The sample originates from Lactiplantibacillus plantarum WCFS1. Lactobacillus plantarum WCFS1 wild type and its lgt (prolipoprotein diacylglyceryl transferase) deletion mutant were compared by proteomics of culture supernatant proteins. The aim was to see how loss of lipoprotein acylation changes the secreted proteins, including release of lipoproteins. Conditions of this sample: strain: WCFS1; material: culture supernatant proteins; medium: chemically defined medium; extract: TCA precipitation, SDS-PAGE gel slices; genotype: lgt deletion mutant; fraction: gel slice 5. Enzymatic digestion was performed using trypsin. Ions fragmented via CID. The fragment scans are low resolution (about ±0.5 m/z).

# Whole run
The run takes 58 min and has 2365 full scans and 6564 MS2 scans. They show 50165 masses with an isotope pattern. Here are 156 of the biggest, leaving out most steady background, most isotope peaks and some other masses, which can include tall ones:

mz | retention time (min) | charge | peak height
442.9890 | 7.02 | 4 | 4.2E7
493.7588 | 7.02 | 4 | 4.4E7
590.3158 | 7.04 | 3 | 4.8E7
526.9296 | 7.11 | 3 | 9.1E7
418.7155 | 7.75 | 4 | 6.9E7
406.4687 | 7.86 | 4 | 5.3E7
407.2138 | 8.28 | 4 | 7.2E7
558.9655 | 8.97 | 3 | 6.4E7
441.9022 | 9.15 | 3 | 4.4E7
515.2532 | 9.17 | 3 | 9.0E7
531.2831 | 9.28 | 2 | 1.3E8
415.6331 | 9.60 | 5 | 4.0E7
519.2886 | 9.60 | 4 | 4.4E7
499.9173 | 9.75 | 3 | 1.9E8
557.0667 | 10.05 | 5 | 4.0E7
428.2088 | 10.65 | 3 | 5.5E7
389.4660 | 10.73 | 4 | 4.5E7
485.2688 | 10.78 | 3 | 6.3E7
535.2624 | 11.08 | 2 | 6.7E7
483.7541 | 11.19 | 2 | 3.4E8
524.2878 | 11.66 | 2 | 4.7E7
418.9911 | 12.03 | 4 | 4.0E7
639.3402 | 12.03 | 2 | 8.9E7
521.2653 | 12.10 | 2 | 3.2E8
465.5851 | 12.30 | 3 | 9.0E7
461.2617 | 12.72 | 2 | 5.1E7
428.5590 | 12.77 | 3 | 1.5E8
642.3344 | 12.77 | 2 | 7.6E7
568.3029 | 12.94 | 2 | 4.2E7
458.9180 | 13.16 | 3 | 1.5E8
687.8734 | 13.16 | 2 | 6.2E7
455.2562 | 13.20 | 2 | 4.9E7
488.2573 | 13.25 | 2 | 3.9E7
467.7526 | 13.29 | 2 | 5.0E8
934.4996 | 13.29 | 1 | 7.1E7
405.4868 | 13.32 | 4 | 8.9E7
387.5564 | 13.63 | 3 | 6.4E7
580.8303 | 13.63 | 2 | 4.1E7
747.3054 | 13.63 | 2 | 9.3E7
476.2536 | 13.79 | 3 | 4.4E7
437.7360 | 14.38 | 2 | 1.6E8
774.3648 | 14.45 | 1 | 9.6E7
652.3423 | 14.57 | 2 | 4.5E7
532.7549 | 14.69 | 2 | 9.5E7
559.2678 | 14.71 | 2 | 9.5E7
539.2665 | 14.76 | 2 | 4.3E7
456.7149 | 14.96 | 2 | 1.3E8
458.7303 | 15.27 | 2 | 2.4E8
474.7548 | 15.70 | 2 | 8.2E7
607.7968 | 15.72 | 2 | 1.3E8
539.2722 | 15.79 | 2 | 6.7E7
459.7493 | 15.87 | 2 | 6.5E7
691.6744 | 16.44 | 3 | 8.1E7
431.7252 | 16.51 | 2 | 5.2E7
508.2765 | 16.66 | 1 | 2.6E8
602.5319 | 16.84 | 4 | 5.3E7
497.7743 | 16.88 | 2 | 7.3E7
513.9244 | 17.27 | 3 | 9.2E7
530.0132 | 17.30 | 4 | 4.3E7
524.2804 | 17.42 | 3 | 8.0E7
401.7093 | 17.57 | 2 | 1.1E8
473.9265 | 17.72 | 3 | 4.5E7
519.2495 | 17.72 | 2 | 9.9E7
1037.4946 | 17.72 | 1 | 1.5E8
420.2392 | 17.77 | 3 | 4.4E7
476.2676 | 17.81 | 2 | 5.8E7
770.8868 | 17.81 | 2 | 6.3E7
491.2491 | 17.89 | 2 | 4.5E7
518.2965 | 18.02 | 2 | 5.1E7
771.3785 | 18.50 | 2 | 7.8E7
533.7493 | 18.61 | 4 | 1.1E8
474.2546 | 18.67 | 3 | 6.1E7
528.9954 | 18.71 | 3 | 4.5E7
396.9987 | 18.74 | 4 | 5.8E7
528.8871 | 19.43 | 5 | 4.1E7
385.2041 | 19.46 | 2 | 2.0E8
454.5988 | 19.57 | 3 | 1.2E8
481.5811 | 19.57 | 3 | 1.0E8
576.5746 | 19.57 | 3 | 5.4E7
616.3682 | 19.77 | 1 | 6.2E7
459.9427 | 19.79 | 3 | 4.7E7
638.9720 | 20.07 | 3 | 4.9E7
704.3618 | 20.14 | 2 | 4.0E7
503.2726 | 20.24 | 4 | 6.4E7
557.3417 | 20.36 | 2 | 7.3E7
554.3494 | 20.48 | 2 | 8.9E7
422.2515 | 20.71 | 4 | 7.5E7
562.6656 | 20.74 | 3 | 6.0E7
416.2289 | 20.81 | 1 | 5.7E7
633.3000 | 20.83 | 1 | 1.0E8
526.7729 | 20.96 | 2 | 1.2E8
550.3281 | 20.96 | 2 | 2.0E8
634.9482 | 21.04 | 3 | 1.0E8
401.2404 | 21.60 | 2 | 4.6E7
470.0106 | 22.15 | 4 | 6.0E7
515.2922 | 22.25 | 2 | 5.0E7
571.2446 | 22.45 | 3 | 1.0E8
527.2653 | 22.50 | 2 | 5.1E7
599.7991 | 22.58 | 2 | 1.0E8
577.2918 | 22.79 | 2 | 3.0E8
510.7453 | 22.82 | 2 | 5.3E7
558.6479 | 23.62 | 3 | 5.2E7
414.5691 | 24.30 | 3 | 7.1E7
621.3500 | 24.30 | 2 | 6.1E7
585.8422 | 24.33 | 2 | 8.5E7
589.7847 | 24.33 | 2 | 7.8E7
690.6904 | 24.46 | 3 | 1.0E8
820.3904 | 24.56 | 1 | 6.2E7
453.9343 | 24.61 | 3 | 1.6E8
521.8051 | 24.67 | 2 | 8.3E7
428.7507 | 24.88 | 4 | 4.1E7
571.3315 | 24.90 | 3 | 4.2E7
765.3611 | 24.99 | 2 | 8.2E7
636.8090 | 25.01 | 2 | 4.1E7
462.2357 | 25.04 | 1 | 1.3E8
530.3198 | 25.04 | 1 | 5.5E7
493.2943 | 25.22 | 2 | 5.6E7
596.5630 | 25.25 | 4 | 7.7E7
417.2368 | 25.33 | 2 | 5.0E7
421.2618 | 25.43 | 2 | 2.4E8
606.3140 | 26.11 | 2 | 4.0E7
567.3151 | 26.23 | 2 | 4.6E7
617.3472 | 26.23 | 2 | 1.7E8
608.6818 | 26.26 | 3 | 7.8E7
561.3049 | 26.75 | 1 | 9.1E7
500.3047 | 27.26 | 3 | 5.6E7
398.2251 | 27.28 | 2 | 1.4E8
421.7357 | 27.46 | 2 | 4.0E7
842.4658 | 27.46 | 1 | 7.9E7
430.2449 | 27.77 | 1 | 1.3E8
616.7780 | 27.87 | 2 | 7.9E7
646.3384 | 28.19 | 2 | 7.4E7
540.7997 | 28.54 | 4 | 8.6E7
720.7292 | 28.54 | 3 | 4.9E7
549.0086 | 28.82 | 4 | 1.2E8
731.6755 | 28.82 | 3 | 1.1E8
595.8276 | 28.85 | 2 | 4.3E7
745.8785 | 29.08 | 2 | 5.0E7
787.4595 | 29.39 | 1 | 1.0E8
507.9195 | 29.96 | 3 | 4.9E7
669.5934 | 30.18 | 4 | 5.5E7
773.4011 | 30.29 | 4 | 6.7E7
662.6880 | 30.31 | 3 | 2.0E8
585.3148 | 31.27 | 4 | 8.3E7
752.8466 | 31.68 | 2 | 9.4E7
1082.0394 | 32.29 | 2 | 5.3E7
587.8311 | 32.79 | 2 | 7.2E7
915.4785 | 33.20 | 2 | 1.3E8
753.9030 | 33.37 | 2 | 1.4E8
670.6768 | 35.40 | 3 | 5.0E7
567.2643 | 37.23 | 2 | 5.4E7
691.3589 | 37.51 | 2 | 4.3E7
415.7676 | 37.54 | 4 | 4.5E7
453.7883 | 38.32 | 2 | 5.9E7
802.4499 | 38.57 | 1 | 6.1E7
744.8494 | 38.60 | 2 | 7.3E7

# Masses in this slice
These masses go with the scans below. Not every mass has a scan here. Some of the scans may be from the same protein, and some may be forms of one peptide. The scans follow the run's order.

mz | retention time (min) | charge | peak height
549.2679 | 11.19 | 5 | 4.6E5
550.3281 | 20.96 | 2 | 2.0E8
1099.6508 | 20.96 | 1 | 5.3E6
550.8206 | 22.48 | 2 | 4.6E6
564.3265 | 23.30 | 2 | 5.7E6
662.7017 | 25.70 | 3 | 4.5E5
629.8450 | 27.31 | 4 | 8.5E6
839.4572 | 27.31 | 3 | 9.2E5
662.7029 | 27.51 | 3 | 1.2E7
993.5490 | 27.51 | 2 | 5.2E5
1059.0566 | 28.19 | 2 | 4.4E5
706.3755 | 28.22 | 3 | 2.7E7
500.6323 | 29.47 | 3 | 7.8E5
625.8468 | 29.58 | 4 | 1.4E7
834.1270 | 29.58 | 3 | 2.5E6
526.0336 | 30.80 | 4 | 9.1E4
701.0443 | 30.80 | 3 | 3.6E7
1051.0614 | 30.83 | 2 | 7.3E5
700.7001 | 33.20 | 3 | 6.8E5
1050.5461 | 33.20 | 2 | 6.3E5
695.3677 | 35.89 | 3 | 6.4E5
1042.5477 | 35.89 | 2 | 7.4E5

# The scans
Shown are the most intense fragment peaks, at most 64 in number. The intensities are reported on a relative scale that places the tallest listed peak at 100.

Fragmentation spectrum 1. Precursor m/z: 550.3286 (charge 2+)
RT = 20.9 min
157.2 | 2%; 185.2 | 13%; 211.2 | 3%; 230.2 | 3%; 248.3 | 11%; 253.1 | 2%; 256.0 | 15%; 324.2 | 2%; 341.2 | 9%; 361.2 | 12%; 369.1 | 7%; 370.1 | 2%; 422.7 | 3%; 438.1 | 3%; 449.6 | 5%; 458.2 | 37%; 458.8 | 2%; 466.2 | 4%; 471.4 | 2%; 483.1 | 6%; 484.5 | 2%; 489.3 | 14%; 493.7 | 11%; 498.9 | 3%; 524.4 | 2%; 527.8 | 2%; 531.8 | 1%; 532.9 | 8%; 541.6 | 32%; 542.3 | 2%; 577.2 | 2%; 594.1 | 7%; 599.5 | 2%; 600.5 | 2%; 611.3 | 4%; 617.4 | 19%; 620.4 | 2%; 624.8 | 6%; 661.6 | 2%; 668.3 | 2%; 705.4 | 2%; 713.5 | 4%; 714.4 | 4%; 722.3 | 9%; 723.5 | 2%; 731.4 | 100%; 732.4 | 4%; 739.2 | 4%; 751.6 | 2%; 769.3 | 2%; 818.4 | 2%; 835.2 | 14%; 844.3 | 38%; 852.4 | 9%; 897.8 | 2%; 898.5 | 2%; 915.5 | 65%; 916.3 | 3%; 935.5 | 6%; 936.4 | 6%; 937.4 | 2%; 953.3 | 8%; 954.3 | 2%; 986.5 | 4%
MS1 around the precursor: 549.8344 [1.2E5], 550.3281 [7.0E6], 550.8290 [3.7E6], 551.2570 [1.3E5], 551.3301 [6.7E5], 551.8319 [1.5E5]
Top hit: LAALNQQLTK
Probability: 99%
Peak assignments:
157.2 | 2% unknown; 185.2 | 13% b2; 211.2 | 3% unknown; 230.2 | 3% y2-H2O; 248.3 | 11% y2; 253.1 | 2% unknown; 256.0 | 15% b3; 324.2 | 2% unknown; 341.2 | 9% a4; 361.2 | 12% y3; 369.1 | 7% b4; 370.1 | 2% b4 isotope; 422.7 | 3% y7++; 438.1 | 3% unknown; 449.6 | 5% unknown; 458.2 | 37% y8++; 458.8 | 2% unknown; 466.2 | 4% b5-NH3; 471.4 | 2% unknown; 483.1 | 6% b5; 484.5 | 2% unknown; 489.3 | 14% y4; 493.7 | 11% y9++; 498.9 | 3% unknown; 524.4 | 2% unknown; 527.8 | 2% unknown; 531.8 | 1% unknown; 532.9 | 8% unknown; 541.6 | 32% prec-H2O++; 542.3 | 2% unknown; 577.2 | 2% unknown; 594.1 | 7% b6-NH3; 599.5 | 2% unknown; 600.5 | 2% unknown; 611.3 | 4% b6; 617.4 | 19% y5; 620.4 | 2% unknown; 624.8 | 6% unknown; 661.6 | 2% unknown; 668.3 | 2% unknown; 705.4 | 2% unknown; 713.5 | 4% unknown; 714.4 | 4% y6-NH3; 722.3 | 9% b7-NH3; 723.5 | 2% unknown; 731.4 | 100% y6; 732.4 | 4% y6 isotope; 739.2 | 4% b7; 751.6 | 2% unknown; 769.3 | 2% unknown; 818.4 | 2% unknown; 835.2 | 14% unknown; 844.3 | 38% y7; 852.4 | 9% b8; 897.8 | 2% unknown; 898.5 | 2% y8-NH3; 915.5 | 65% y8; 916.3 | 3% y8 isotope; 935.5 | 6% b9-H2O; 936.4 | 6% b9-NH3; 937.4 | 2% b9-NH3 isotope; 953.3 | 8% unknown; 954.3 | 2% unknown; 986.5 | 4% y9

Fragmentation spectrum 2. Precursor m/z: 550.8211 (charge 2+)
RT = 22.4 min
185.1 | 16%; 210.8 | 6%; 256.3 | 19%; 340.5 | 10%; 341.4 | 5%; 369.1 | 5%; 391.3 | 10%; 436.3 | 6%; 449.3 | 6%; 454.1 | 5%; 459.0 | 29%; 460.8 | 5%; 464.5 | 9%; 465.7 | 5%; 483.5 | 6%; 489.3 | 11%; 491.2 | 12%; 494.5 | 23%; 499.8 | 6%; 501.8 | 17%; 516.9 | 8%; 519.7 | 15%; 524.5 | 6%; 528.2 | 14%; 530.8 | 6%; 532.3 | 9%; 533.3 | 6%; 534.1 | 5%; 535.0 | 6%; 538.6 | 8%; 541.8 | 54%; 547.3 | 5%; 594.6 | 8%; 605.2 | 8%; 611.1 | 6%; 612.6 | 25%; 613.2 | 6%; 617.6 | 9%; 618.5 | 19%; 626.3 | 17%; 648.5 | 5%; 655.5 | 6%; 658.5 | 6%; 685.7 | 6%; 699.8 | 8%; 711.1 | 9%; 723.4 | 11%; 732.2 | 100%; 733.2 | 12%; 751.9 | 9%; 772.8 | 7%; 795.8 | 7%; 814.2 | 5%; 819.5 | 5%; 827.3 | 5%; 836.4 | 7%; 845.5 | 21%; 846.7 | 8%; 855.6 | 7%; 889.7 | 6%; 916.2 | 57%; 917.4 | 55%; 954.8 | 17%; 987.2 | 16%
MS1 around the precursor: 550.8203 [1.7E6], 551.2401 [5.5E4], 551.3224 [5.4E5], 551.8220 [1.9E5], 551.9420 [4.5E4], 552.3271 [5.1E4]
Against scan 1, this peptide measures about 0.98 Da heavier. The peaks in common include that scan's b2, b3, b4, b5 and y4.
Top hit: LAALNQ(+0.98)QLTK
Probability: 75%
Runners-up: LAALN(+0.98)QQLTK, probability 15%; LAALNQQ(+0.98)LTK, probability 5%
Peak assignments, taking the likeliest candidate:
185.1 | 16% b2; 210.8 | 6% unknown; 256.3 | 19% b3; 340.5 | 10% unknown; 341.4 | 5% unknown; 369.1 | 5% b4; 391.3 | 10% unknown; 436.3 | 6% unknown; 449.3 | 6% unknown; 454.1 | 5% unknown; 459.0 | 29% y8++; 460.8 | 5% unknown; 464.5 | 9% unknown; 465.7 | 5% unknown; 483.5 | 6% b5; 489.3 | 11% y4; 491.2 | 12% unknown; 494.5 | 23% y9++; 499.8 | 6% unknown; 501.8 | 17% unknown; 516.9 | 8% unknown; 519.7 | 15% unknown; 524.5 | 6% unknown; 528.2 | 14% unknown; 530.8 | 6% unknown; 532.3 | 9% unknown; 533.3 | 6% unknown; 534.1 | 5% unknown; 535.0 | 6% unknown; 538.6 | 8% unknown; 541.8 | 54% prec-H2O++; 547.3 | 5% unknown; 594.6 | 8% unknown; 605.2 | 8% unknown; 611.1 | 6% unknown; 612.6 | 25% unknown; 613.2 | 6% unknown; 617.6 | 9% unknown; 618.5 | 19% y5; 626.3 | 17% unknown; 648.5 | 5% unknown; 655.5 | 6% unknown; 658.5 | 6% unknown; 685.7 | 6% unknown; 699.8 | 8% unknown; 711.1 | 9% unknown; 723.4 | 11% b7-NH3; 732.2 | 100% y6; 733.2 | 12% y6 isotope; 751.9 | 9% unknown; 772.8 | 7% unknown; 795.8 | 7% unknown; 814.2 | 5% unknown; 819.5 | 5% unknown; 827.3 | 5% y7-H2O; 836.4 | 7% b8-NH3; 845.5 | 21% y7; 846.7 | 8% unknown; 855.6 | 7% unknown; 889.7 | 6% unknown; 916.2 | 57% y8; 917.4 | 55% unknown; 954.8 | 17% b9; 987.2 | 16% unknown

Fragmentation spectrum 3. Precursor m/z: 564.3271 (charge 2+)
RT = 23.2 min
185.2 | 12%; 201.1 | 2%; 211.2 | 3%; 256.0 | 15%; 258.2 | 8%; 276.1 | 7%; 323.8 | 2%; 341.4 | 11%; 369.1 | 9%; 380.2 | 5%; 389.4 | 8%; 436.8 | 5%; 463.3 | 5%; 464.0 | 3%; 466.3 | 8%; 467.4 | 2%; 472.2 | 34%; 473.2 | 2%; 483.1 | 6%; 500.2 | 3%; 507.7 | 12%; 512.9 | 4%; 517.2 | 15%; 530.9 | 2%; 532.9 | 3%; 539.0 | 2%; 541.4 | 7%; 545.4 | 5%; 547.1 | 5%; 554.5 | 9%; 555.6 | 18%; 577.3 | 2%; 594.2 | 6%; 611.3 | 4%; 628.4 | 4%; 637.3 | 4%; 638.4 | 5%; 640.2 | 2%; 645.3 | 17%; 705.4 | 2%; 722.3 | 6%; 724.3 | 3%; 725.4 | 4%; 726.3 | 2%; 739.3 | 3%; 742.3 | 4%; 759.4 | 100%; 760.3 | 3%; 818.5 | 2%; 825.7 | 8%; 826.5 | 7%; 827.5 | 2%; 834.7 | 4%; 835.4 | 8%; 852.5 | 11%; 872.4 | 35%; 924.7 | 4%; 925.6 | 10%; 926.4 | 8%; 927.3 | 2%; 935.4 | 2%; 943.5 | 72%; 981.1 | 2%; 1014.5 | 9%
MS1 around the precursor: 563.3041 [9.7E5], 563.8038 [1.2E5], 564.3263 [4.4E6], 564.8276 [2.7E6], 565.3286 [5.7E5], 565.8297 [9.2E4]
Relative to scan 1, this peptide measures about 28.00 Da heavier. Shared peaks include that scan's b2, b3, b4, b5, b6, b7 and b8. Moved by the same mass: that scan's y2 to 276.1, y3 to 389.4, y4 to 517.2, y5 to 645.3, y6 to 759.4.
Top hit: LAALNQQLT(+27.99)K
Probability: 90%
Peak assignments:
185.2 | 12% b2; 201.1 | 2% unknown; 211.2 | 3% unknown; 256.0 | 15% b3; 258.2 | 8% y2-H2O; 276.1 | 7% y2; 323.8 | 2% unknown; 341.4 | 11% a4; 369.1 | 9% b4; 380.2 | 5% unknown; 389.4 | 8% y3; 436.8 | 5% unknown; 463.3 | 5% unknown; 464.0 | 3% unknown; 466.3 | 8% b5-NH3; 467.4 | 2% b5-NH3 isotope; 472.2 | 34% y8++; 473.2 | 2% unknown; 483.1 | 6% b5; 500.2 | 3% y4-NH3; 507.7 | 12% y9++; 512.9 | 4% unknown; 517.2 | 15% y4; 530.9 | 2% unknown; 532.9 | 3% unknown; 539.0 | 2% unknown; 541.4 | 7% unknown; 545.4 | 5% unknown; 547.1 | 5% unknown; 554.5 | 9% unknown; 555.6 | 18% unknown; 577.3 | 2% unknown; 594.2 | 6% unknown; 611.3 | 4% b6; 628.4 | 4% y5-NH3; 637.3 | 4% unknown; 638.4 | 5% unknown; 640.2 | 2% unknown; 645.3 | 17% y5; 705.4 | 2% unknown; 722.3 | 6% b7-NH3; 724.3 | 3% unknown; 725.4 | 4% unknown; 726.3 | 2% unknown; 739.3 | 3% b7; 742.3 | 4% y6-NH3; 759.4 | 100% y6; 760.3 | 3% y6 isotope; 818.5 | 2% unknown; 825.7 | 8% unknown; 826.5 | 7% unknown; 827.5 | 2% unknown; 834.7 | 4% unknown; 835.4 | 8% b8-NH3; 852.5 | 11% b8; 872.4 | 35% y7; 924.7 | 4% unknown; 925.6 | 10% y8-H2O; 926.4 | 8% unknown; 927.3 | 2% unknown; 935.4 | 2% unknown; 943.5 | 72% y8; 981.1 | 2% unknown; 1014.5 | 9% y9

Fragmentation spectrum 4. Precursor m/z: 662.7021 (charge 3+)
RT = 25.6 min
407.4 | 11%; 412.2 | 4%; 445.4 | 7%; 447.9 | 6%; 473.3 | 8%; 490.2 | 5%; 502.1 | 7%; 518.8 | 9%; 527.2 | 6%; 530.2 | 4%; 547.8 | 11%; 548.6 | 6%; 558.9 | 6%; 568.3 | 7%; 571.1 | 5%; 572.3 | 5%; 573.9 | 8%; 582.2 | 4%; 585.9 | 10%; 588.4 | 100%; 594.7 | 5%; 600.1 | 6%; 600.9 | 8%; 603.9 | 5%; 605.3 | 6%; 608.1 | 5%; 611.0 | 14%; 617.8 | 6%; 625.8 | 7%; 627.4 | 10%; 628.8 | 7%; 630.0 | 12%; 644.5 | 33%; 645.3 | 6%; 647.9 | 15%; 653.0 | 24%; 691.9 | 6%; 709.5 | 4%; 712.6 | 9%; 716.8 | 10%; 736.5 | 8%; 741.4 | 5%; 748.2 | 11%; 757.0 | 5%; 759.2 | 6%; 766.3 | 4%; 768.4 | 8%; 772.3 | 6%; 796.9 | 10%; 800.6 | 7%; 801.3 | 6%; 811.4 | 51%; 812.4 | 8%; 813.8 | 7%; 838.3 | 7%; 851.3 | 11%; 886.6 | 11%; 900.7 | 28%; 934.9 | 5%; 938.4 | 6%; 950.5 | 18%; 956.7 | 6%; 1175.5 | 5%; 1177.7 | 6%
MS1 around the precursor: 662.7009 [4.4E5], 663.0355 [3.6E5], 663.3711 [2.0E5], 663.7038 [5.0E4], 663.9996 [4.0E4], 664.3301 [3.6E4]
Top hit: TLGKQALVPQVDGLTSGSSK
Probability: 90%
Peak assignments:
407.4 | 11% unknown; 412.2 | 4% unknown; 445.4 | 7% unknown; 447.9 | 6% unknown; 473.3 | 8% unknown; 490.2 | 5% unknown; 502.1 | 7% unknown; 518.8 | 9% b10++; 527.2 | 6% unknown; 530.2 | 4% unknown; 547.8 | 11% unknown; 548.6 | 6% unknown; 558.9 | 6% unknown; 568.3 | 7% unknown; 571.1 | 5% unknown; 572.3 | 5% unknown; 573.9 | 8% unknown; 582.2 | 4% unknown; 585.9 | 10% unknown; 588.4 | 100% y12++; 594.7 | 5% unknown; 600.1 | 6% unknown; 600.9 | 8% unknown; 603.9 | 5% unknown; 605.3 | 6% unknown; 608.1 | 5% unknown; 611.0 | 14% unknown; 617.8 | 6% unknown; 625.8 | 7% unknown; 627.4 | 10% unknown; 628.8 | 7% unknown; 630.0 | 12% unknown; 644.5 | 33% unknown; 645.3 | 6% unknown; 647.9 | 15% unknown; 653.0 | 24% unknown; 691.9 | 6% unknown; 709.5 | 4% unknown; 712.6 | 9% b7; 716.8 | 10% unknown; 736.5 | 8% y8; 741.4 | 5% unknown; 748.2 | 11% unknown; 757.0 | 5% unknown; 759.2 | 6% unknown; 766.3 | 4% unknown; 768.4 | 8% unknown; 772.3 | 6% unknown; 796.9 | 10% unknown; 800.6 | 7% unknown; 801.3 | 6% unknown; 811.4 | 51% b8; 812.4 | 8% b8 isotope; 813.8 | 7% unknown; 838.3 | 7% unknown; 851.3 | 11% y9; 886.6 | 11% y18++; 900.7 | 28% unknown; 934.9 | 5% unknown; 938.4 | 6% unknown; 950.5 | 18% y10; 956.7 | 6% unknown; 1175.5 | 5% unknown; 1177.7 | 6% unknown

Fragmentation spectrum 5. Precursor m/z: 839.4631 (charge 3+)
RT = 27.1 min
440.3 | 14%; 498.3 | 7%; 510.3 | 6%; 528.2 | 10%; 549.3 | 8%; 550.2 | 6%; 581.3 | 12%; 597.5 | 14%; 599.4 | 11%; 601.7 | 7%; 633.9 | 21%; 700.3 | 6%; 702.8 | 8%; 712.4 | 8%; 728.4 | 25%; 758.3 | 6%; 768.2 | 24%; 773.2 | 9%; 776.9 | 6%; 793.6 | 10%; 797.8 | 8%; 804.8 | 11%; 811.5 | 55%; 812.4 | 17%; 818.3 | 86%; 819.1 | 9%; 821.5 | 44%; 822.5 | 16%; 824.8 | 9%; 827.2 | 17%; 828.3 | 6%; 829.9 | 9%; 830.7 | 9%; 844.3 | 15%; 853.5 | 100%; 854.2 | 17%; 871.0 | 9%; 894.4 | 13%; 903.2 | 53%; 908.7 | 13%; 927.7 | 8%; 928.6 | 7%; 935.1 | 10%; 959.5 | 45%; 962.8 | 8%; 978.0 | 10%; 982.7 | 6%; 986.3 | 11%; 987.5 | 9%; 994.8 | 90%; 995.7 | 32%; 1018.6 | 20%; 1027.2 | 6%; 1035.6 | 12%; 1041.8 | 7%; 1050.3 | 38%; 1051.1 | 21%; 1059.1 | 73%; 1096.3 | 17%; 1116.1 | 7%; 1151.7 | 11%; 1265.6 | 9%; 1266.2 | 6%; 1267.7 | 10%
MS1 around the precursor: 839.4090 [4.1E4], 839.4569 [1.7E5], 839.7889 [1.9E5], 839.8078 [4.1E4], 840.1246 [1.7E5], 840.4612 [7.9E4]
Relative to scan 4, this peptide measures about 530.28 Da heavier. Shared peaks include scan 4's b7 and b8. Moved by the same mass, divided by the ion's charge: scan 4's y12++ to 853.5 (y16++ here), y18++ to 1151.7 (y22++ here).
Top hit: TLGKQALVPQVDGLTSGSSKLNM(+15.99)R
Probability: 99%
Peak assignments:
440.3 | 14% unknown; 498.3 | 7% y9++; 510.3 | 6% unknown; 528.2 | 10% b5; 549.3 | 8% y4; 550.2 | 6% unknown; 581.3 | 12% unknown; 597.5 | 14% unknown; 599.4 | 11% b6; 601.7 | 7% unknown; 633.9 | 21% y12++; 700.3 | 6% unknown; 702.8 | 8% unknown; 712.4 | 8% b7; 728.4 | 25% unknown; 758.3 | 6% unknown; 768.2 | 24% unknown; 773.2 | 9% unknown; 776.9 | 6% unknown; 793.6 | 10% b8-H2O; 797.8 | 8% unknown; 804.8 | 11% y15++ or b16++; 811.5 | 55% b8; 812.4 | 17% b8 isotope; 818.3 | 86% unknown; 819.1 | 9% unknown; 821.5 | 44% unknown; 822.5 | 16% unknown; 824.8 | 9% unknown; 827.2 | 17% unknown; 828.3 | 6% unknown; 829.9 | 9% unknown; 830.7 | 9% unknown; 844.3 | 15% unknown; 853.5 | 100% y16++; 854.2 | 17% unknown; 871.0 | 9% unknown; 894.4 | 13% unknown; 903.2 | 53% y17++; 908.7 | 13% b9 or y8; 927.7 | 8% unknown; 928.6 | 7% unknown; 935.1 | 10% unknown; 959.5 | 45% y18++; 962.8 | 8% unknown; 978.0 | 10% unknown; 982.7 | 6% unknown; 986.3 | 11% y19-H2O++; 987.5 | 9% unknown; 994.8 | 90% unknown; 995.7 | 32% unknown; 1018.6 | 20% b10-H2O; 1027.2 | 6% unknown; 1035.6 | 12% unknown; 1041.8 | 7% unknown; 1050.3 | 38% y20-H2O++; 1051.1 | 21% unknown; 1059.1 | 73% y20++; 1096.3 | 17% unknown; 1116.1 | 7% unknown; 1151.7 | 11% y22++; 1265.6 | 9% unknown; 1266.2 | 6% unknown; 1267.7 | 10% unknown

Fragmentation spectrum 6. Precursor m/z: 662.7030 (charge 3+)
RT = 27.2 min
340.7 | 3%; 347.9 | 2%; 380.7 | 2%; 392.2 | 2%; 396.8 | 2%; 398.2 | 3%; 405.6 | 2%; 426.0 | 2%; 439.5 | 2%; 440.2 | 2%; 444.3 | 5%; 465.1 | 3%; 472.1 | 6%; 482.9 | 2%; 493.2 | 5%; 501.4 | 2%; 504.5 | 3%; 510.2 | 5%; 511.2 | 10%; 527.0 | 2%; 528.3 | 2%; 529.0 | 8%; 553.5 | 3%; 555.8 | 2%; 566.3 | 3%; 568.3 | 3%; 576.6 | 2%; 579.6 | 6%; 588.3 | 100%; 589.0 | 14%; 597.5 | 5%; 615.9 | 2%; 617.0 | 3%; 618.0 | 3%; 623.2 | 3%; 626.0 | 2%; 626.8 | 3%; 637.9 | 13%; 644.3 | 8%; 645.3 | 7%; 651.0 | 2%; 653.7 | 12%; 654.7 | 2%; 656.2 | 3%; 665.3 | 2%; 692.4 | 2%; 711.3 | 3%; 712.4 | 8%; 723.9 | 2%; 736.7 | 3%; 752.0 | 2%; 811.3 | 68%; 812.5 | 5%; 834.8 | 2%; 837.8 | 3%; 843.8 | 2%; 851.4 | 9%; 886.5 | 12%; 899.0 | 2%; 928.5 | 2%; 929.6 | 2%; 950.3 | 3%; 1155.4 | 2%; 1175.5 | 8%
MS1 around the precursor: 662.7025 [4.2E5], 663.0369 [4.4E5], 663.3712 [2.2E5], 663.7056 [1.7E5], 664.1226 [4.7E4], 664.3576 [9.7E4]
The same precursor as scan 4, but 2 min later. The peaks in common include that scan's b7, b8, y9, y10, y12++ and y18++.
Top hit: TLGKQALVPQVDGLTSGSSK
Probability: 99%
Peak assignments:
340.7 | 3% unknown; 347.9 | 2% unknown; 380.7 | 2% unknown; 392.2 | 2% unknown; 396.8 | 2% unknown; 398.2 | 3% unknown; 405.6 | 2% unknown; 426.0 | 2% unknown; 439.5 | 2% unknown; 440.2 | 2% unknown; 444.3 | 5% unknown; 465.1 | 3% y5; 472.1 | 6% unknown; 482.9 | 2% unknown; 493.2 | 5% unknown; 501.4 | 2% unknown; 504.5 | 3% unknown; 510.2 | 5% unknown; 511.2 | 10% b5-NH3; 527.0 | 2% unknown; 528.3 | 2% b5; 529.0 | 8% unknown; 553.5 | 3% unknown; 555.8 | 2% unknown; 566.3 | 3% y6; 568.3 | 3% b11++; 576.6 | 2% unknown; 579.6 | 6% unknown; 588.3 | 100% y12++; 589.0 | 14% unknown; 597.5 | 5% unknown; 615.9 | 2% unknown; 617.0 | 3% unknown; 618.0 | 3% unknown; 623.2 | 3% unknown; 626.0 | 2% b12++; 626.8 | 3% unknown; 637.9 | 13% y13++; 644.3 | 8% unknown; 645.3 | 7% unknown; 651.0 | 2% unknown; 653.7 | 12% unknown; 654.7 | 2% unknown; 656.2 | 3% unknown; 665.3 | 2% unknown; 692.4 | 2% unknown; 711.3 | 3% unknown; 712.4 | 8% b7; 723.9 | 2% unknown; 736.7 | 3% unknown; 752.0 | 2% unknown; 811.3 | 68% b8; 812.5 | 5% unknown; 834.8 | 2% unknown; 837.8 | 3% unknown; 843.8 | 2% unknown; 851.4 | 9% y9; 886.5 | 12% y18++; 899.0 | 2% unknown; 928.5 | 2% unknown; 929.6 | 2% unknown; 950.3 | 3% y10; 1155.4 | 2% unknown; 1175.5 | 8% y12

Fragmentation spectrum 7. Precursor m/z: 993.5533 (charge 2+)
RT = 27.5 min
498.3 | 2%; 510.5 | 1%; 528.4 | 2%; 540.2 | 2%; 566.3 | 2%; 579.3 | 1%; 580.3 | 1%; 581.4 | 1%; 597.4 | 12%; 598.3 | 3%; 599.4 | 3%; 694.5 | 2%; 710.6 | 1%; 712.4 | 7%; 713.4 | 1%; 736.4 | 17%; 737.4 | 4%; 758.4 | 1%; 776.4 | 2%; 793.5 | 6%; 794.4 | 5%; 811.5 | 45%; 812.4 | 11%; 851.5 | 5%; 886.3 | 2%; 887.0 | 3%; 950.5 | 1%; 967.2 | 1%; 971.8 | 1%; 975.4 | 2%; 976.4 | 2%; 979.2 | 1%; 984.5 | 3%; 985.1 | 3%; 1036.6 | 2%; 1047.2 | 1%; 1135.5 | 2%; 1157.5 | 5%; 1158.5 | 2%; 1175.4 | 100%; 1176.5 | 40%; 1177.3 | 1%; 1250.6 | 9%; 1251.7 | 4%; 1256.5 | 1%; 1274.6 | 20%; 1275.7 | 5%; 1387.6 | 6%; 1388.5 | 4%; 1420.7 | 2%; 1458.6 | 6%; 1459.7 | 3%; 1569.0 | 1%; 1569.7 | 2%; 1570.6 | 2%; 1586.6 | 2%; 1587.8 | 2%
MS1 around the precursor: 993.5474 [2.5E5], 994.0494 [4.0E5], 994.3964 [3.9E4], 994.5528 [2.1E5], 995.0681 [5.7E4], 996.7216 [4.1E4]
Same neutral mass as scan 6, at another charge and at about the same time. The peaks in common include scan 6's b5, b7, b8, y6, y9 and y12.
Top hit: TLGKQALVPQVDGLTSGSSK
Probability: 99%
Peak assignments:
498.3 | 2% unknown; 510.5 | 1% unknown; 528.4 | 2% b5; 540.2 | 2% unknown; 566.3 | 2% y6; 579.3 | 1% unknown; 580.3 | 1% unknown; 581.4 | 1% unknown; 597.4 | 12% unknown; 598.3 | 3% unknown; 599.4 | 3% unknown; 694.5 | 2% unknown; 710.6 | 1% unknown; 712.4 | 7% b7; 713.4 | 1% b7 isotope; 736.4 | 17% y8; 737.4 | 4% y8 isotope; 758.4 | 1% unknown; 776.4 | 2% unknown; 793.5 | 6% b8-H2O; 794.4 | 5% unknown; 811.5 | 45% b8; 812.4 | 11% b8 isotope; 851.5 | 5% y9; 886.3 | 2% unknown; 887.0 | 3% unknown; 950.5 | 1% unknown; 967.2 | 1% unknown; 971.8 | 1% unknown; 975.4 | 2% unknown; 976.4 | 2% unknown; 979.2 | 1% unknown; 984.5 | 3% prec-H2O++; 985.1 | 3% unknown; 1036.6 | 2% b10; 1047.2 | 1% unknown; 1135.5 | 2% unknown; 1157.5 | 5% y12-H2O; 1158.5 | 2% unknown; 1175.4 | 100% y12; 1176.5 | 40% y12 isotope; 1177.3 | 1% unknown; 1250.6 | 9% b12; 1251.7 | 4% b12 isotope; 1256.5 | 1% unknown; 1274.6 | 20% y13; 1275.7 | 5% y13 isotope; 1387.6 | 6% y14; 1388.5 | 4% y14 isotope; 1420.7 | 2% b14; 1458.6 | 6% y15; 1459.7 | 3% y15 isotope; 1569.0 | 1% unknown; 1569.7 | 2% y16-NH3; 1570.6 | 2% unknown; 1586.6 | 2% y16; 1587.8 | 2% y16 isotope

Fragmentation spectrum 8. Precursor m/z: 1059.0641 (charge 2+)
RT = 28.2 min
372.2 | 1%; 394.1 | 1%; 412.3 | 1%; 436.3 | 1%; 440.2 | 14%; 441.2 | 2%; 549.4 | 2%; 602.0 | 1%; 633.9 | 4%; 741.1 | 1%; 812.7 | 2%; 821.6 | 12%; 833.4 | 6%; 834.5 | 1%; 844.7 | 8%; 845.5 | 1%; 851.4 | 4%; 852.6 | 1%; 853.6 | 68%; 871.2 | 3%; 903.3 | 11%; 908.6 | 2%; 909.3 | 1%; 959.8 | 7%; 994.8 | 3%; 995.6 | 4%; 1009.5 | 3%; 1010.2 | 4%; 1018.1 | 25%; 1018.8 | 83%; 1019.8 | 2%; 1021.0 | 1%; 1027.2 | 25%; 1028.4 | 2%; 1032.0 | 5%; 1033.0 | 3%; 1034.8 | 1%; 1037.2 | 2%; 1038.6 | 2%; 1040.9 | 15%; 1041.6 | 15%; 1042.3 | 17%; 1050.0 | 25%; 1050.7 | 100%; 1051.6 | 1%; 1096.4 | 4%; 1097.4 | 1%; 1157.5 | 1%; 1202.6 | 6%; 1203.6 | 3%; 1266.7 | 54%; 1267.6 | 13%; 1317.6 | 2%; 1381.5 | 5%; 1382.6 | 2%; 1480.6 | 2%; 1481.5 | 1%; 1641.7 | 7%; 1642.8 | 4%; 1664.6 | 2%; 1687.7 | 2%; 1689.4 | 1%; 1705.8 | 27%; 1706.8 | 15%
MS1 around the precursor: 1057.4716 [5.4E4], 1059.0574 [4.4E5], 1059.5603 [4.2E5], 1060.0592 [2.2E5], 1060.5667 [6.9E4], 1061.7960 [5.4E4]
Against scan 5, this peptide measures about 399.25 Da lighter. Recurring here: scan 5's y12++, y16++, y17++ and y18++.
Top hit: QALVPQVDGLTSGSSKLNM(+15.99)R
Probability: 99%
Peak assignments:
372.2 | 1% unknown; 394.1 | 1% unknown; 412.3 | 1% unknown; 436.3 | 1% unknown; 440.2 | 14% unknown; 441.2 | 2% unknown; 549.4 | 2% unknown; 602.0 | 1% unknown; 633.9 | 4% y12++; 741.1 | 1% unknown; 812.7 | 2% unknown; 821.6 | 12% unknown; 833.4 | 6% unknown; 834.5 | 1% unknown; 844.7 | 8% unknown; 845.5 | 1% unknown; 851.4 | 4% unknown; 852.6 | 1% unknown; 853.6 | 68% y16++; 871.2 | 3% unknown; 903.3 | 11% y17++; 908.6 | 2% unknown; 909.3 | 1% unknown; 959.8 | 7% y18++; 994.8 | 3% unknown; 995.6 | 4% y9; 1009.5 | 3% unknown; 1010.2 | 4% unknown; 1018.1 | 25% unknown; 1018.8 | 83% unknown; 1019.8 | 2% unknown; 1021.0 | 1% unknown; 1027.2 | 25% unknown; 1028.4 | 2% unknown; 1032.0 | 5% unknown; 1033.0 | 3% unknown; 1034.8 | 1% unknown; 1037.2 | 2% unknown; 1038.6 | 2% unknown; 1040.9 | 15% unknown; 1041.6 | 15% unknown; 1042.3 | 17% unknown; 1050.0 | 25% prec-H2O++; 1050.7 | 100% unknown; 1051.6 | 1% unknown; 1096.4 | 4% y10; 1097.4 | 1% y10 isotope; 1157.5 | 1% unknown; 1202.6 | 6% unknown; 1203.6 | 3% unknown; 1266.7 | 54% y12 or b13; 1267.6 | 13% unknown; 1317.6 | 2% unknown; 1381.5 | 5% y13; 1382.6 | 2% y13 isotope; 1480.6 | 2% y14; 1481.5 | 1% y14 isotope; 1641.7 | 7% unknown; 1642.8 | 4% unknown; 1664.6 | 2% unknown; 1687.7 | 2% unknown; 1689.4 | 1% unknown; 1705.8 | 27% y16; 1706.8 | 15% y16 isotope

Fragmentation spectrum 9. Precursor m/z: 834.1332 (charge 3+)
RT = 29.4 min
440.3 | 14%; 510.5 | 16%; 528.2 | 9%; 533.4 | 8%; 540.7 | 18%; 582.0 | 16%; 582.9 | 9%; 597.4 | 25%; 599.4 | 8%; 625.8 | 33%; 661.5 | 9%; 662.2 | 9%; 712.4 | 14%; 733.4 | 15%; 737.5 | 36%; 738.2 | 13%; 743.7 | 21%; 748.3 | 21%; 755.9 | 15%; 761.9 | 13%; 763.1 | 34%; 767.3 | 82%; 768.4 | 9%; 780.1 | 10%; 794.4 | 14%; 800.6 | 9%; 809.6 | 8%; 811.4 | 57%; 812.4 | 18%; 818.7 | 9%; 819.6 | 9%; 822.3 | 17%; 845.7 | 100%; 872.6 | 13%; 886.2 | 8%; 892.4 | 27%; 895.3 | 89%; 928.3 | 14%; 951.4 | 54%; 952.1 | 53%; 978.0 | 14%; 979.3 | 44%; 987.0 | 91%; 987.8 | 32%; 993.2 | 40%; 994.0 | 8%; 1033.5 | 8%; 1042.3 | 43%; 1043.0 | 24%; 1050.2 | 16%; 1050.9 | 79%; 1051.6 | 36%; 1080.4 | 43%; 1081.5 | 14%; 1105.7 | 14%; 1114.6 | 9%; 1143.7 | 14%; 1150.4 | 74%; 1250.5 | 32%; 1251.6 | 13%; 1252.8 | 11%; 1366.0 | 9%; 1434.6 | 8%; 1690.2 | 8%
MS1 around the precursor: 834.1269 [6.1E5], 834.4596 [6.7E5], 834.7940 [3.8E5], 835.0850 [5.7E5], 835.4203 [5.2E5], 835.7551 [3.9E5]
Against scan 5, the neutral mass is about 15.99 Da lighter. The peaks in common include scan 5's b5, b6, b7 and b8. Shifted by that mass, divided by the ion's charge: that scan's y4 to 533.4, y16++ to 845.7, y17++ to 895.3, y18++ to 951.4, y20++ to 1050.9.
Top hit: TLGKQALVPQVDGLTSGSSKLNMR
Probability: 99%
Peak assignments:
440.3 | 14% unknown; 510.5 | 16% unknown; 528.2 | 9% b5; 533.4 | 8% y4; 540.7 | 18% y10++; 582.0 | 16% unknown; 582.9 | 9% unknown; 597.4 | 25% y11++; 599.4 | 8% b6; 625.8 | 33% y12++ or b12++; 661.5 | 9% unknown; 662.2 | 9% unknown; 712.4 | 14% b7; 733.4 | 15% y14++; 737.5 | 36% unknown; 738.2 | 13% unknown; 743.7 | 21% y21+++; 748.3 | 21% y6; 755.9 | 15% unknown; 761.9 | 13% b15++; 763.1 | 34% y22+++; 767.3 | 82% unknown; 768.4 | 9% unknown; 780.1 | 10% unknown; 794.4 | 14% b8-NH3; 800.6 | 9% y23+++; 809.6 | 8% unknown; 811.4 | 57% b8; 812.4 | 18% b8 isotope; 818.7 | 9% unknown; 819.6 | 9% unknown; 822.3 | 17% unknown; 845.7 | 100% y16++; 872.6 | 13% unknown; 886.2 | 8% unknown; 892.4 | 27% y8; 895.3 | 89% y17++; 928.3 | 14% unknown; 951.4 | 54% y18++; 952.1 | 53% unknown; 978.0 | 14% y19-H2O++; 979.3 | 44% y9; 987.0 | 91% y19++; 987.8 | 32% unknown; 993.2 | 40% unknown; 994.0 | 8% unknown; 1033.5 | 8% unknown; 1042.3 | 43% unknown; 1043.0 | 24% unknown; 1050.2 | 16% unknown; 1050.9 | 79% y20++; 1051.6 | 36% unknown; 1080.4 | 43% y10; 1081.5 | 14% y10 isotope; 1105.7 | 14% unknown; 1114.6 | 9% unknown; 1143.7 | 14% y22++; 1150.4 | 74% unknown; 1250.5 | 32% y12; 1251.6 | 13% y12 isotope; 1252.8 | 11% unknown; 1366.0 | 9% unknown; 1434.6 | 8% unknown; 1690.2 | 8% unknown

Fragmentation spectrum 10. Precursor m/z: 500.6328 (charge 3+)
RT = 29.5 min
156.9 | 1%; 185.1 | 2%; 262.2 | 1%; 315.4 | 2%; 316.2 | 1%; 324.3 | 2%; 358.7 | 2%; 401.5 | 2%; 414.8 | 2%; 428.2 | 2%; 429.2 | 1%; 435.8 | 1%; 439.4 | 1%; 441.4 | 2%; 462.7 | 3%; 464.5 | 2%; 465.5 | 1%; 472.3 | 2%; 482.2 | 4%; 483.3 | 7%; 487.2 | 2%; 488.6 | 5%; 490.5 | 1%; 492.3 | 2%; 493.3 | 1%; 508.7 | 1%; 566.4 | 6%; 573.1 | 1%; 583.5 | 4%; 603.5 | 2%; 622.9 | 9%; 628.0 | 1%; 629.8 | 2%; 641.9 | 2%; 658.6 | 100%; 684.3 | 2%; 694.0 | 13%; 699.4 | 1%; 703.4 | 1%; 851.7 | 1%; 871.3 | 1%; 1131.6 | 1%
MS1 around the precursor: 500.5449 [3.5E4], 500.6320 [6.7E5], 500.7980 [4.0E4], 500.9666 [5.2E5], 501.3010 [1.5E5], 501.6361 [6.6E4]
Top hit: LAALN(+0.98)QQLTKTLGK
Probability: 45%
Runners-up: LAALNQ(+0.98)QLTKTLGK, probability 20%; LAALNQQ(+0.98)LTKTLGK, probability 20%
Peak assignments, taking the likeliest candidate:
156.9 | 1% unknown; 185.1 | 2% unknown; 262.2 | 1% unknown; 315.4 | 2% unknown; 316.2 | 1% unknown; 324.3 | 2% unknown; 358.7 | 2% unknown; 401.5 | 2% unknown; 414.8 | 2% unknown; 428.2 | 2% unknown; 429.2 | 1% unknown; 435.8 | 1% unknown; 439.4 | 1% unknown; 441.4 | 2% unknown; 462.7 | 3% unknown; 464.5 | 2% unknown; 465.5 | 1% unknown; 472.3 | 2% unknown; 482.2 | 4% unknown; 483.3 | 7% unknown; 487.2 | 2% unknown; 488.6 | 5% unknown; 490.5 | 1% unknown; 492.3 | 2% unknown; 493.3 | 1% unknown; 508.7 | 1% unknown; 566.4 | 6% y10++; 573.1 | 1% unknown; 583.5 | 4% b11-H2O++; 603.5 | 2% unknown; 622.9 | 9% y11++; 628.0 | 1% unknown; 629.8 | 2% unknown; 641.9 | 2% unknown; 658.6 | 100% y12++; 684.3 | 2% unknown; 694.0 | 13% y13++; 699.4 | 1% unknown; 703.4 | 1% unknown; 851.7 | 1% unknown; 871.3 | 1% unknown; 1131.6 | 1% unknown

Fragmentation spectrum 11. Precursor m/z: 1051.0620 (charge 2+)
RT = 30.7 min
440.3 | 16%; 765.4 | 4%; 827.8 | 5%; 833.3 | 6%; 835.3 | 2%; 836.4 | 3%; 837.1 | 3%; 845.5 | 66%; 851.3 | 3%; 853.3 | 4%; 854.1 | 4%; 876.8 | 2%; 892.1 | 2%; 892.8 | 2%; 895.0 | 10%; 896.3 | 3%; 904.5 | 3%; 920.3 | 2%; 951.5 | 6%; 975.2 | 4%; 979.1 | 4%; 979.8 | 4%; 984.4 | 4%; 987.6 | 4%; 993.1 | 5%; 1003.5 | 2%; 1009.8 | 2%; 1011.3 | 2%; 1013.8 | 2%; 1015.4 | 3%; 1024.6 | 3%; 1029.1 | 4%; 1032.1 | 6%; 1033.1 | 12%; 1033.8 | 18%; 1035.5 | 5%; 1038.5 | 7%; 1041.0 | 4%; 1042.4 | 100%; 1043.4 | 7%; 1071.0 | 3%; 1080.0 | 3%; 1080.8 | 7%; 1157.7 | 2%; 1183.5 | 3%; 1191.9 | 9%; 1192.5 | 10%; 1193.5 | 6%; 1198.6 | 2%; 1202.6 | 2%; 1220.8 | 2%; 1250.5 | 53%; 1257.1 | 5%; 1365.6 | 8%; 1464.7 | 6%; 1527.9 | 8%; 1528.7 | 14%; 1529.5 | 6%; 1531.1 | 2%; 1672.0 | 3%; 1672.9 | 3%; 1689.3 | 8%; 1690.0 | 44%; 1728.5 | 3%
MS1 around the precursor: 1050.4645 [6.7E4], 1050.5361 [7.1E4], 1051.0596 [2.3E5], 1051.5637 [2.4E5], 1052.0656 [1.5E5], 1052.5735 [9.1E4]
Against scan 8, this peptide measures about 16.00 Da lighter. Moved by the same mass, divided by the ion's charge: scan 8's y13 to 1365.6, y14 to 1464.7, y16 to 1690.0, y16++ to 845.5, y17++ to 895.0.
Top hit: QALVPQVDGLTSGSSKLNMR
Probability: 99%
Peak assignments:
440.3 | 16% unknown; 765.4 | 4% unknown; 827.8 | 5% unknown; 833.3 | 6% b8-H2O; 835.3 | 2% y7; 836.4 | 3% unknown; 837.1 | 3% unknown; 845.5 | 66% y16++; 851.3 | 3% b8; 853.3 | 4% unknown; 854.1 | 4% unknown; 876.8 | 2% unknown; 892.1 | 2% unknown; 892.8 | 2% unknown; 895.0 | 10% y17++; 896.3 | 3% unknown; 904.5 | 3% unknown; 920.3 | 2% unknown; 951.5 | 6% y18++; 975.2 | 4% unknown; 979.1 | 4% unknown; 979.8 | 4% unknown; 984.4 | 4% unknown; 987.6 | 4% unknown; 993.1 | 5% unknown; 1003.5 | 2% b10-H2O; 1009.8 | 2% unknown; 1011.3 | 2% unknown; 1013.8 | 2% unknown; 1015.4 | 3% unknown; 1024.6 | 3% unknown; 1029.1 | 4% unknown; 1032.1 | 6% unknown; 1033.1 | 12% unknown; 1033.8 | 18% unknown; 1035.5 | 5% unknown; 1038.5 | 7% unknown; 1041.0 | 4% unknown; 1042.4 | 100% prec-H2O++; 1043.4 | 7% unknown; 1071.0 | 3% unknown; 1080.0 | 3% unknown; 1080.8 | 7% unknown; 1157.7 | 2% unknown; 1183.5 | 3% unknown; 1191.9 | 9% unknown; 1192.5 | 10% b12-NH3; 1193.5 | 6% unknown; 1198.6 | 2% unknown; 1202.6 | 2% unknown; 1220.8 | 2% unknown; 1250.5 | 53% y12; 1257.1 | 5% unknown; 1365.6 | 8% y13; 1464.7 | 6% y14; 1527.9 | 8% unknown; 1528.7 | 14% unknown; 1529.5 | 6% unknown; 1531.1 | 2% unknown; 1672.0 | 3% unknown; 1672.9 | 3% unknown; 1689.3 | 8% unknown; 1690.0 | 44% y16; 1728.5 | 3% unknown

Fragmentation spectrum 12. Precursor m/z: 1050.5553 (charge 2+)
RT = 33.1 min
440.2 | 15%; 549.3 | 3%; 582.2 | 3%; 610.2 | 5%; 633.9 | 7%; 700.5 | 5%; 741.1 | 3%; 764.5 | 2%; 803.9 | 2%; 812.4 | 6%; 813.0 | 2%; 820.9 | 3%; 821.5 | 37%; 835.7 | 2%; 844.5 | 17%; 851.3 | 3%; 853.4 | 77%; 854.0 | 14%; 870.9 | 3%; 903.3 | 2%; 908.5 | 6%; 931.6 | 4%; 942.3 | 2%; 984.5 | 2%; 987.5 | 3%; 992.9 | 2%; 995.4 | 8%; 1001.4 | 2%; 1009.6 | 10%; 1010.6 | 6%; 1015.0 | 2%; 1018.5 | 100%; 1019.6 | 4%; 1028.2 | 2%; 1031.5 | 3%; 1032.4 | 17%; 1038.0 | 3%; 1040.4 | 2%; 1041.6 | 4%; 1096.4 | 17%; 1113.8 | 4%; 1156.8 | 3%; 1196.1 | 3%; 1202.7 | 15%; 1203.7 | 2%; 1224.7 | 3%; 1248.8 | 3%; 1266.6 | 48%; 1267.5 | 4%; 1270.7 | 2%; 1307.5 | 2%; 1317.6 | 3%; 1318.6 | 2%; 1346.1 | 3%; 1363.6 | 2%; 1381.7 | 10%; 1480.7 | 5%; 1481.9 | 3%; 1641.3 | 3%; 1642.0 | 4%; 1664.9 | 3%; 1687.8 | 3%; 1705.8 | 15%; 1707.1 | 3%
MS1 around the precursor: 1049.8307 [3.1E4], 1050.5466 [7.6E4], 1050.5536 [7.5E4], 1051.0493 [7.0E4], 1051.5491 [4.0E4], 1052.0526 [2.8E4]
Compared with scan 8, this peptide measures about 17.02 Da lighter. Recurring here: scan 8's y9, y10, y12++, y13, y14, y16 and y16++.
Top hit: (-17.03)-QALVPQVDGLTSGSSKLNM(+15.99)R
Probability: 90%
Peak assignments:
440.2 | 15% unknown; 549.3 | 3% y4; 582.2 | 3% unknown; 610.2 | 5% unknown; 633.9 | 7% y12++; 700.5 | 5% unknown; 741.1 | 3% unknown; 764.5 | 2% y6; 803.9 | 2% unknown; 812.4 | 6% unknown; 813.0 | 2% unknown; 820.9 | 3% unknown; 821.5 | 37% unknown; 835.7 | 2% unknown; 844.5 | 17% y16-H2O++; 851.3 | 3% y7; 853.4 | 77% y16++; 854.0 | 14% unknown; 870.9 | 3% unknown; 903.3 | 2% unknown; 908.5 | 6% y8; 931.6 | 4% unknown; 942.3 | 2% unknown; 984.5 | 2% unknown; 987.5 | 3% b10-NH3; 992.9 | 2% unknown; 995.4 | 8% y9; 1001.4 | 2% unknown; 1009.6 | 10% unknown; 1010.6 | 6% unknown; 1015.0 | 2% unknown; 1018.5 | 100% unknown; 1019.6 | 4% unknown; 1028.2 | 2% unknown; 1031.5 | 3% unknown; 1032.4 | 17% unknown; 1038.0 | 3% unknown; 1040.4 | 2% unknown; 1041.6 | 4% prec-H2O++; 1096.4 | 17% y10; 1113.8 | 4% unknown; 1156.8 | 3% unknown; 1196.1 | 3% unknown; 1202.7 | 15% unknown; 1203.7 | 2% unknown; 1224.7 | 3% unknown; 1248.8 | 3% unknown; 1266.6 | 48% y12; 1267.5 | 4% y12 isotope; 1270.7 | 2% unknown; 1307.5 | 2% unknown; 1317.6 | 3% unknown; 1318.6 | 2% unknown; 1346.1 | 3% unknown; 1363.6 | 2% y13-H2O; 1381.7 | 10% y13; 1480.7 | 5% y14; 1481.9 | 3% y14 isotope; 1641.3 | 3% unknown; 1642.0 | 4% unknown; 1664.9 | 3% b17; 1687.8 | 3% y16-H2O; 1705.8 | 15% y16; 1707.1 | 3% unknown

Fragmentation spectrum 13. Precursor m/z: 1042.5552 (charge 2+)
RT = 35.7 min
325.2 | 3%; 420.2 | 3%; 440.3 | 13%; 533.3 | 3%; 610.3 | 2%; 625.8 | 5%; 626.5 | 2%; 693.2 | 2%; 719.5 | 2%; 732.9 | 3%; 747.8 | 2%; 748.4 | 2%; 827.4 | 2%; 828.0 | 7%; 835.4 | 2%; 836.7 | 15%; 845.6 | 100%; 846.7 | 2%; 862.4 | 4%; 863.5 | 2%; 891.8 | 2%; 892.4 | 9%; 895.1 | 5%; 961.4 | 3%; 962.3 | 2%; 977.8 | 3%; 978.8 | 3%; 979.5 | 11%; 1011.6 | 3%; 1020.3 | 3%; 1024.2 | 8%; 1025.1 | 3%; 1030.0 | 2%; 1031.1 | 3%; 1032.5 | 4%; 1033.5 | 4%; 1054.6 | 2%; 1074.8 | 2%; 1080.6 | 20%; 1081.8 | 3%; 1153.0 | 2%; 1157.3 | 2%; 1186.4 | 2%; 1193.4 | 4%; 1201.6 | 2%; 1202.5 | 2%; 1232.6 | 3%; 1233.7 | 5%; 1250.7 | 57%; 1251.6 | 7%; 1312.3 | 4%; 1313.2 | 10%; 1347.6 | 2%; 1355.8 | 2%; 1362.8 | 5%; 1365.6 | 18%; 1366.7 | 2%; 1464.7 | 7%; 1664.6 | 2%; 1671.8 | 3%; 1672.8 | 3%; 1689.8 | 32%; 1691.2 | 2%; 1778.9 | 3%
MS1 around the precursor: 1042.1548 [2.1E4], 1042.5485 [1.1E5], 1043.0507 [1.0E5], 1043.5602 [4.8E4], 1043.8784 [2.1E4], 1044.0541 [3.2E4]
Relative to scan 12, the neutral mass is about 16.00 Da lighter. Moved by the same mass: that scan's y4 to 533.3, y6 to 748.4, y7 to 835.4, y8 to 892.4, y9 to 979.5.
Top hit: (-17.03)-QALVPQVDGLTSGSSKLNMR
Probability: 99%
Peak assignments:
325.2 | 3% unknown; 420.2 | 3% y3; 440.3 | 13% unknown; 533.3 | 3% y4; 610.3 | 2% unknown; 625.8 | 5% y12++; 626.5 | 2% unknown; 693.2 | 2% unknown; 719.5 | 2% b7; 732.9 | 3% y14++; 747.8 | 2% unknown; 748.4 | 2% y6; 827.4 | 2% unknown; 828.0 | 7% unknown; 835.4 | 2% y7; 836.7 | 15% y16-H2O++; 845.6 | 100% y16++; 846.7 | 2% unknown; 862.4 | 4% unknown; 863.5 | 2% unknown; 891.8 | 2% unknown; 892.4 | 9% y8; 895.1 | 5% y17++; 961.4 | 3% y9-H2O; 962.3 | 2% y9-H2O isotope; 977.8 | 3% unknown; 978.8 | 3% unknown; 979.5 | 11% y9; 1011.6 | 3% unknown; 1020.3 | 3% unknown; 1024.2 | 8% unknown; 1025.1 | 3% unknown; 1030.0 | 2% unknown; 1031.1 | 3% unknown; 1032.5 | 4% unknown; 1033.5 | 4% prec-H2O++; 1054.6 | 2% unknown; 1074.8 | 2% unknown; 1080.6 | 20% y10; 1081.8 | 3% y10 isotope; 1153.0 | 2% unknown; 1157.3 | 2% unknown; 1186.4 | 2% unknown; 1193.4 | 4% unknown; 1201.6 | 2% unknown; 1202.5 | 2% unknown; 1232.6 | 3% unknown; 1233.7 | 5% unknown; 1250.7 | 57% y12; 1251.6 | 7% y12 isotope; 1312.3 | 4% unknown; 1313.2 | 10% unknown; 1347.6 | 2% y13-H2O; 1355.8 | 2% unknown; 1362.8 | 5% unknown; 1365.6 | 18% y13; 1366.7 | 2% y13 isotope; 1464.7 | 7% y14; 1664.6 | 2% unknown; 1671.8 | 3% y16-H2O; 1672.8 | 3% unknown; 1689.8 | 32% y16; 1691.2 | 2% unknown; 1778.9 | 3% b18

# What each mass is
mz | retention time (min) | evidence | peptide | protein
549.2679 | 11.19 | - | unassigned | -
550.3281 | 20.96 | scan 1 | LAALNQQLTK | Lipoprotein (F9UPF5)
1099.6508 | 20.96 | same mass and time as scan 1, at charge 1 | LAALNQQLTK | Lipoprotein (F9UPF5)
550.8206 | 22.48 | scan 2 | LAALNQ(+0.98)QLTK (site uncertain) | Lipoprotein (F9UPF5)
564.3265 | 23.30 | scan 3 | LAALNQQLT(+27.99)K | Lipoprotein (F9UPF5)
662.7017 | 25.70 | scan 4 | TLGKQALVPQVDGLTSGSSK | Lipoprotein (F9UPF5)
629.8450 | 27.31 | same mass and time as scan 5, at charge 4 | TLGKQALVPQVDGLTSGSSKLNM(+15.99)R | Lipoprotein (F9UPF5)
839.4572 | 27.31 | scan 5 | TLGKQALVPQVDGLTSGSSKLNM(+15.99)R | Lipoprotein (F9UPF5)
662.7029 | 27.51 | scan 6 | TLGKQALVPQVDGLTSGSSK | Lipoprotein (F9UPF5)
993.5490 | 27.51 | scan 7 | TLGKQALVPQVDGLTSGSSK | Lipoprotein (F9UPF5)
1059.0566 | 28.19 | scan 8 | QALVPQVDGLTSGSSKLNM(+15.99)R | Lipoprotein (F9UPF5)
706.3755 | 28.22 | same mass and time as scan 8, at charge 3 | QALVPQVDGLTSGSSKLNM(+15.99)R | Lipoprotein (F9UPF5)
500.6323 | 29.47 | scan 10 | LAALN(+0.98)QQLTKTLGK (site uncertain) | Lipoprotein (F9UPF5)
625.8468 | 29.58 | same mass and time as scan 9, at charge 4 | TLGKQALVPQVDGLTSGSSKLNMR | Lipoprotein (F9UPF5)
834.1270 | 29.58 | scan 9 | TLGKQALVPQVDGLTSGSSKLNMR | Lipoprotein (F9UPF5)
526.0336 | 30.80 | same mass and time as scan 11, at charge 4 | QALVPQVDGLTSGSSKLNMR | Lipoprotein (F9UPF5)
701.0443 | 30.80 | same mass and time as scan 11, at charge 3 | QALVPQVDGLTSGSSKLNMR | Lipoprotein (F9UPF5)
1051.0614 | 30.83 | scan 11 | QALVPQVDGLTSGSSKLNMR | Lipoprotein (F9UPF5)
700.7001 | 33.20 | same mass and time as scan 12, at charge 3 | (-17.03)-QALVPQVDGLTSGSSKLNM(+15.99)R | Lipoprotein (F9UPF5)
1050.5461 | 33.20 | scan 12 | (-17.03)-QALVPQVDGLTSGSSKLNM(+15.99)R | Lipoprotein (F9UPF5)
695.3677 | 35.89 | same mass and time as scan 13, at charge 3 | (-17.03)-QALVPQVDGLTSGSSKLNMR | Lipoprotein (F9UPF5)
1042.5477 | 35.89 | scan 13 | (-17.03)-QALVPQVDGLTSGSSKLNMR | Lipoprotein (F9UPF5)

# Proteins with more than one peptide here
- Scans 1, 2, 3, 4, 5, 6, 7, 8, 9, 10, 11, 12 and 13: 5 peptides of Lipoprotein (lp_1812, F9UPF5). These scans cover residues 89-122 of its 294 residues.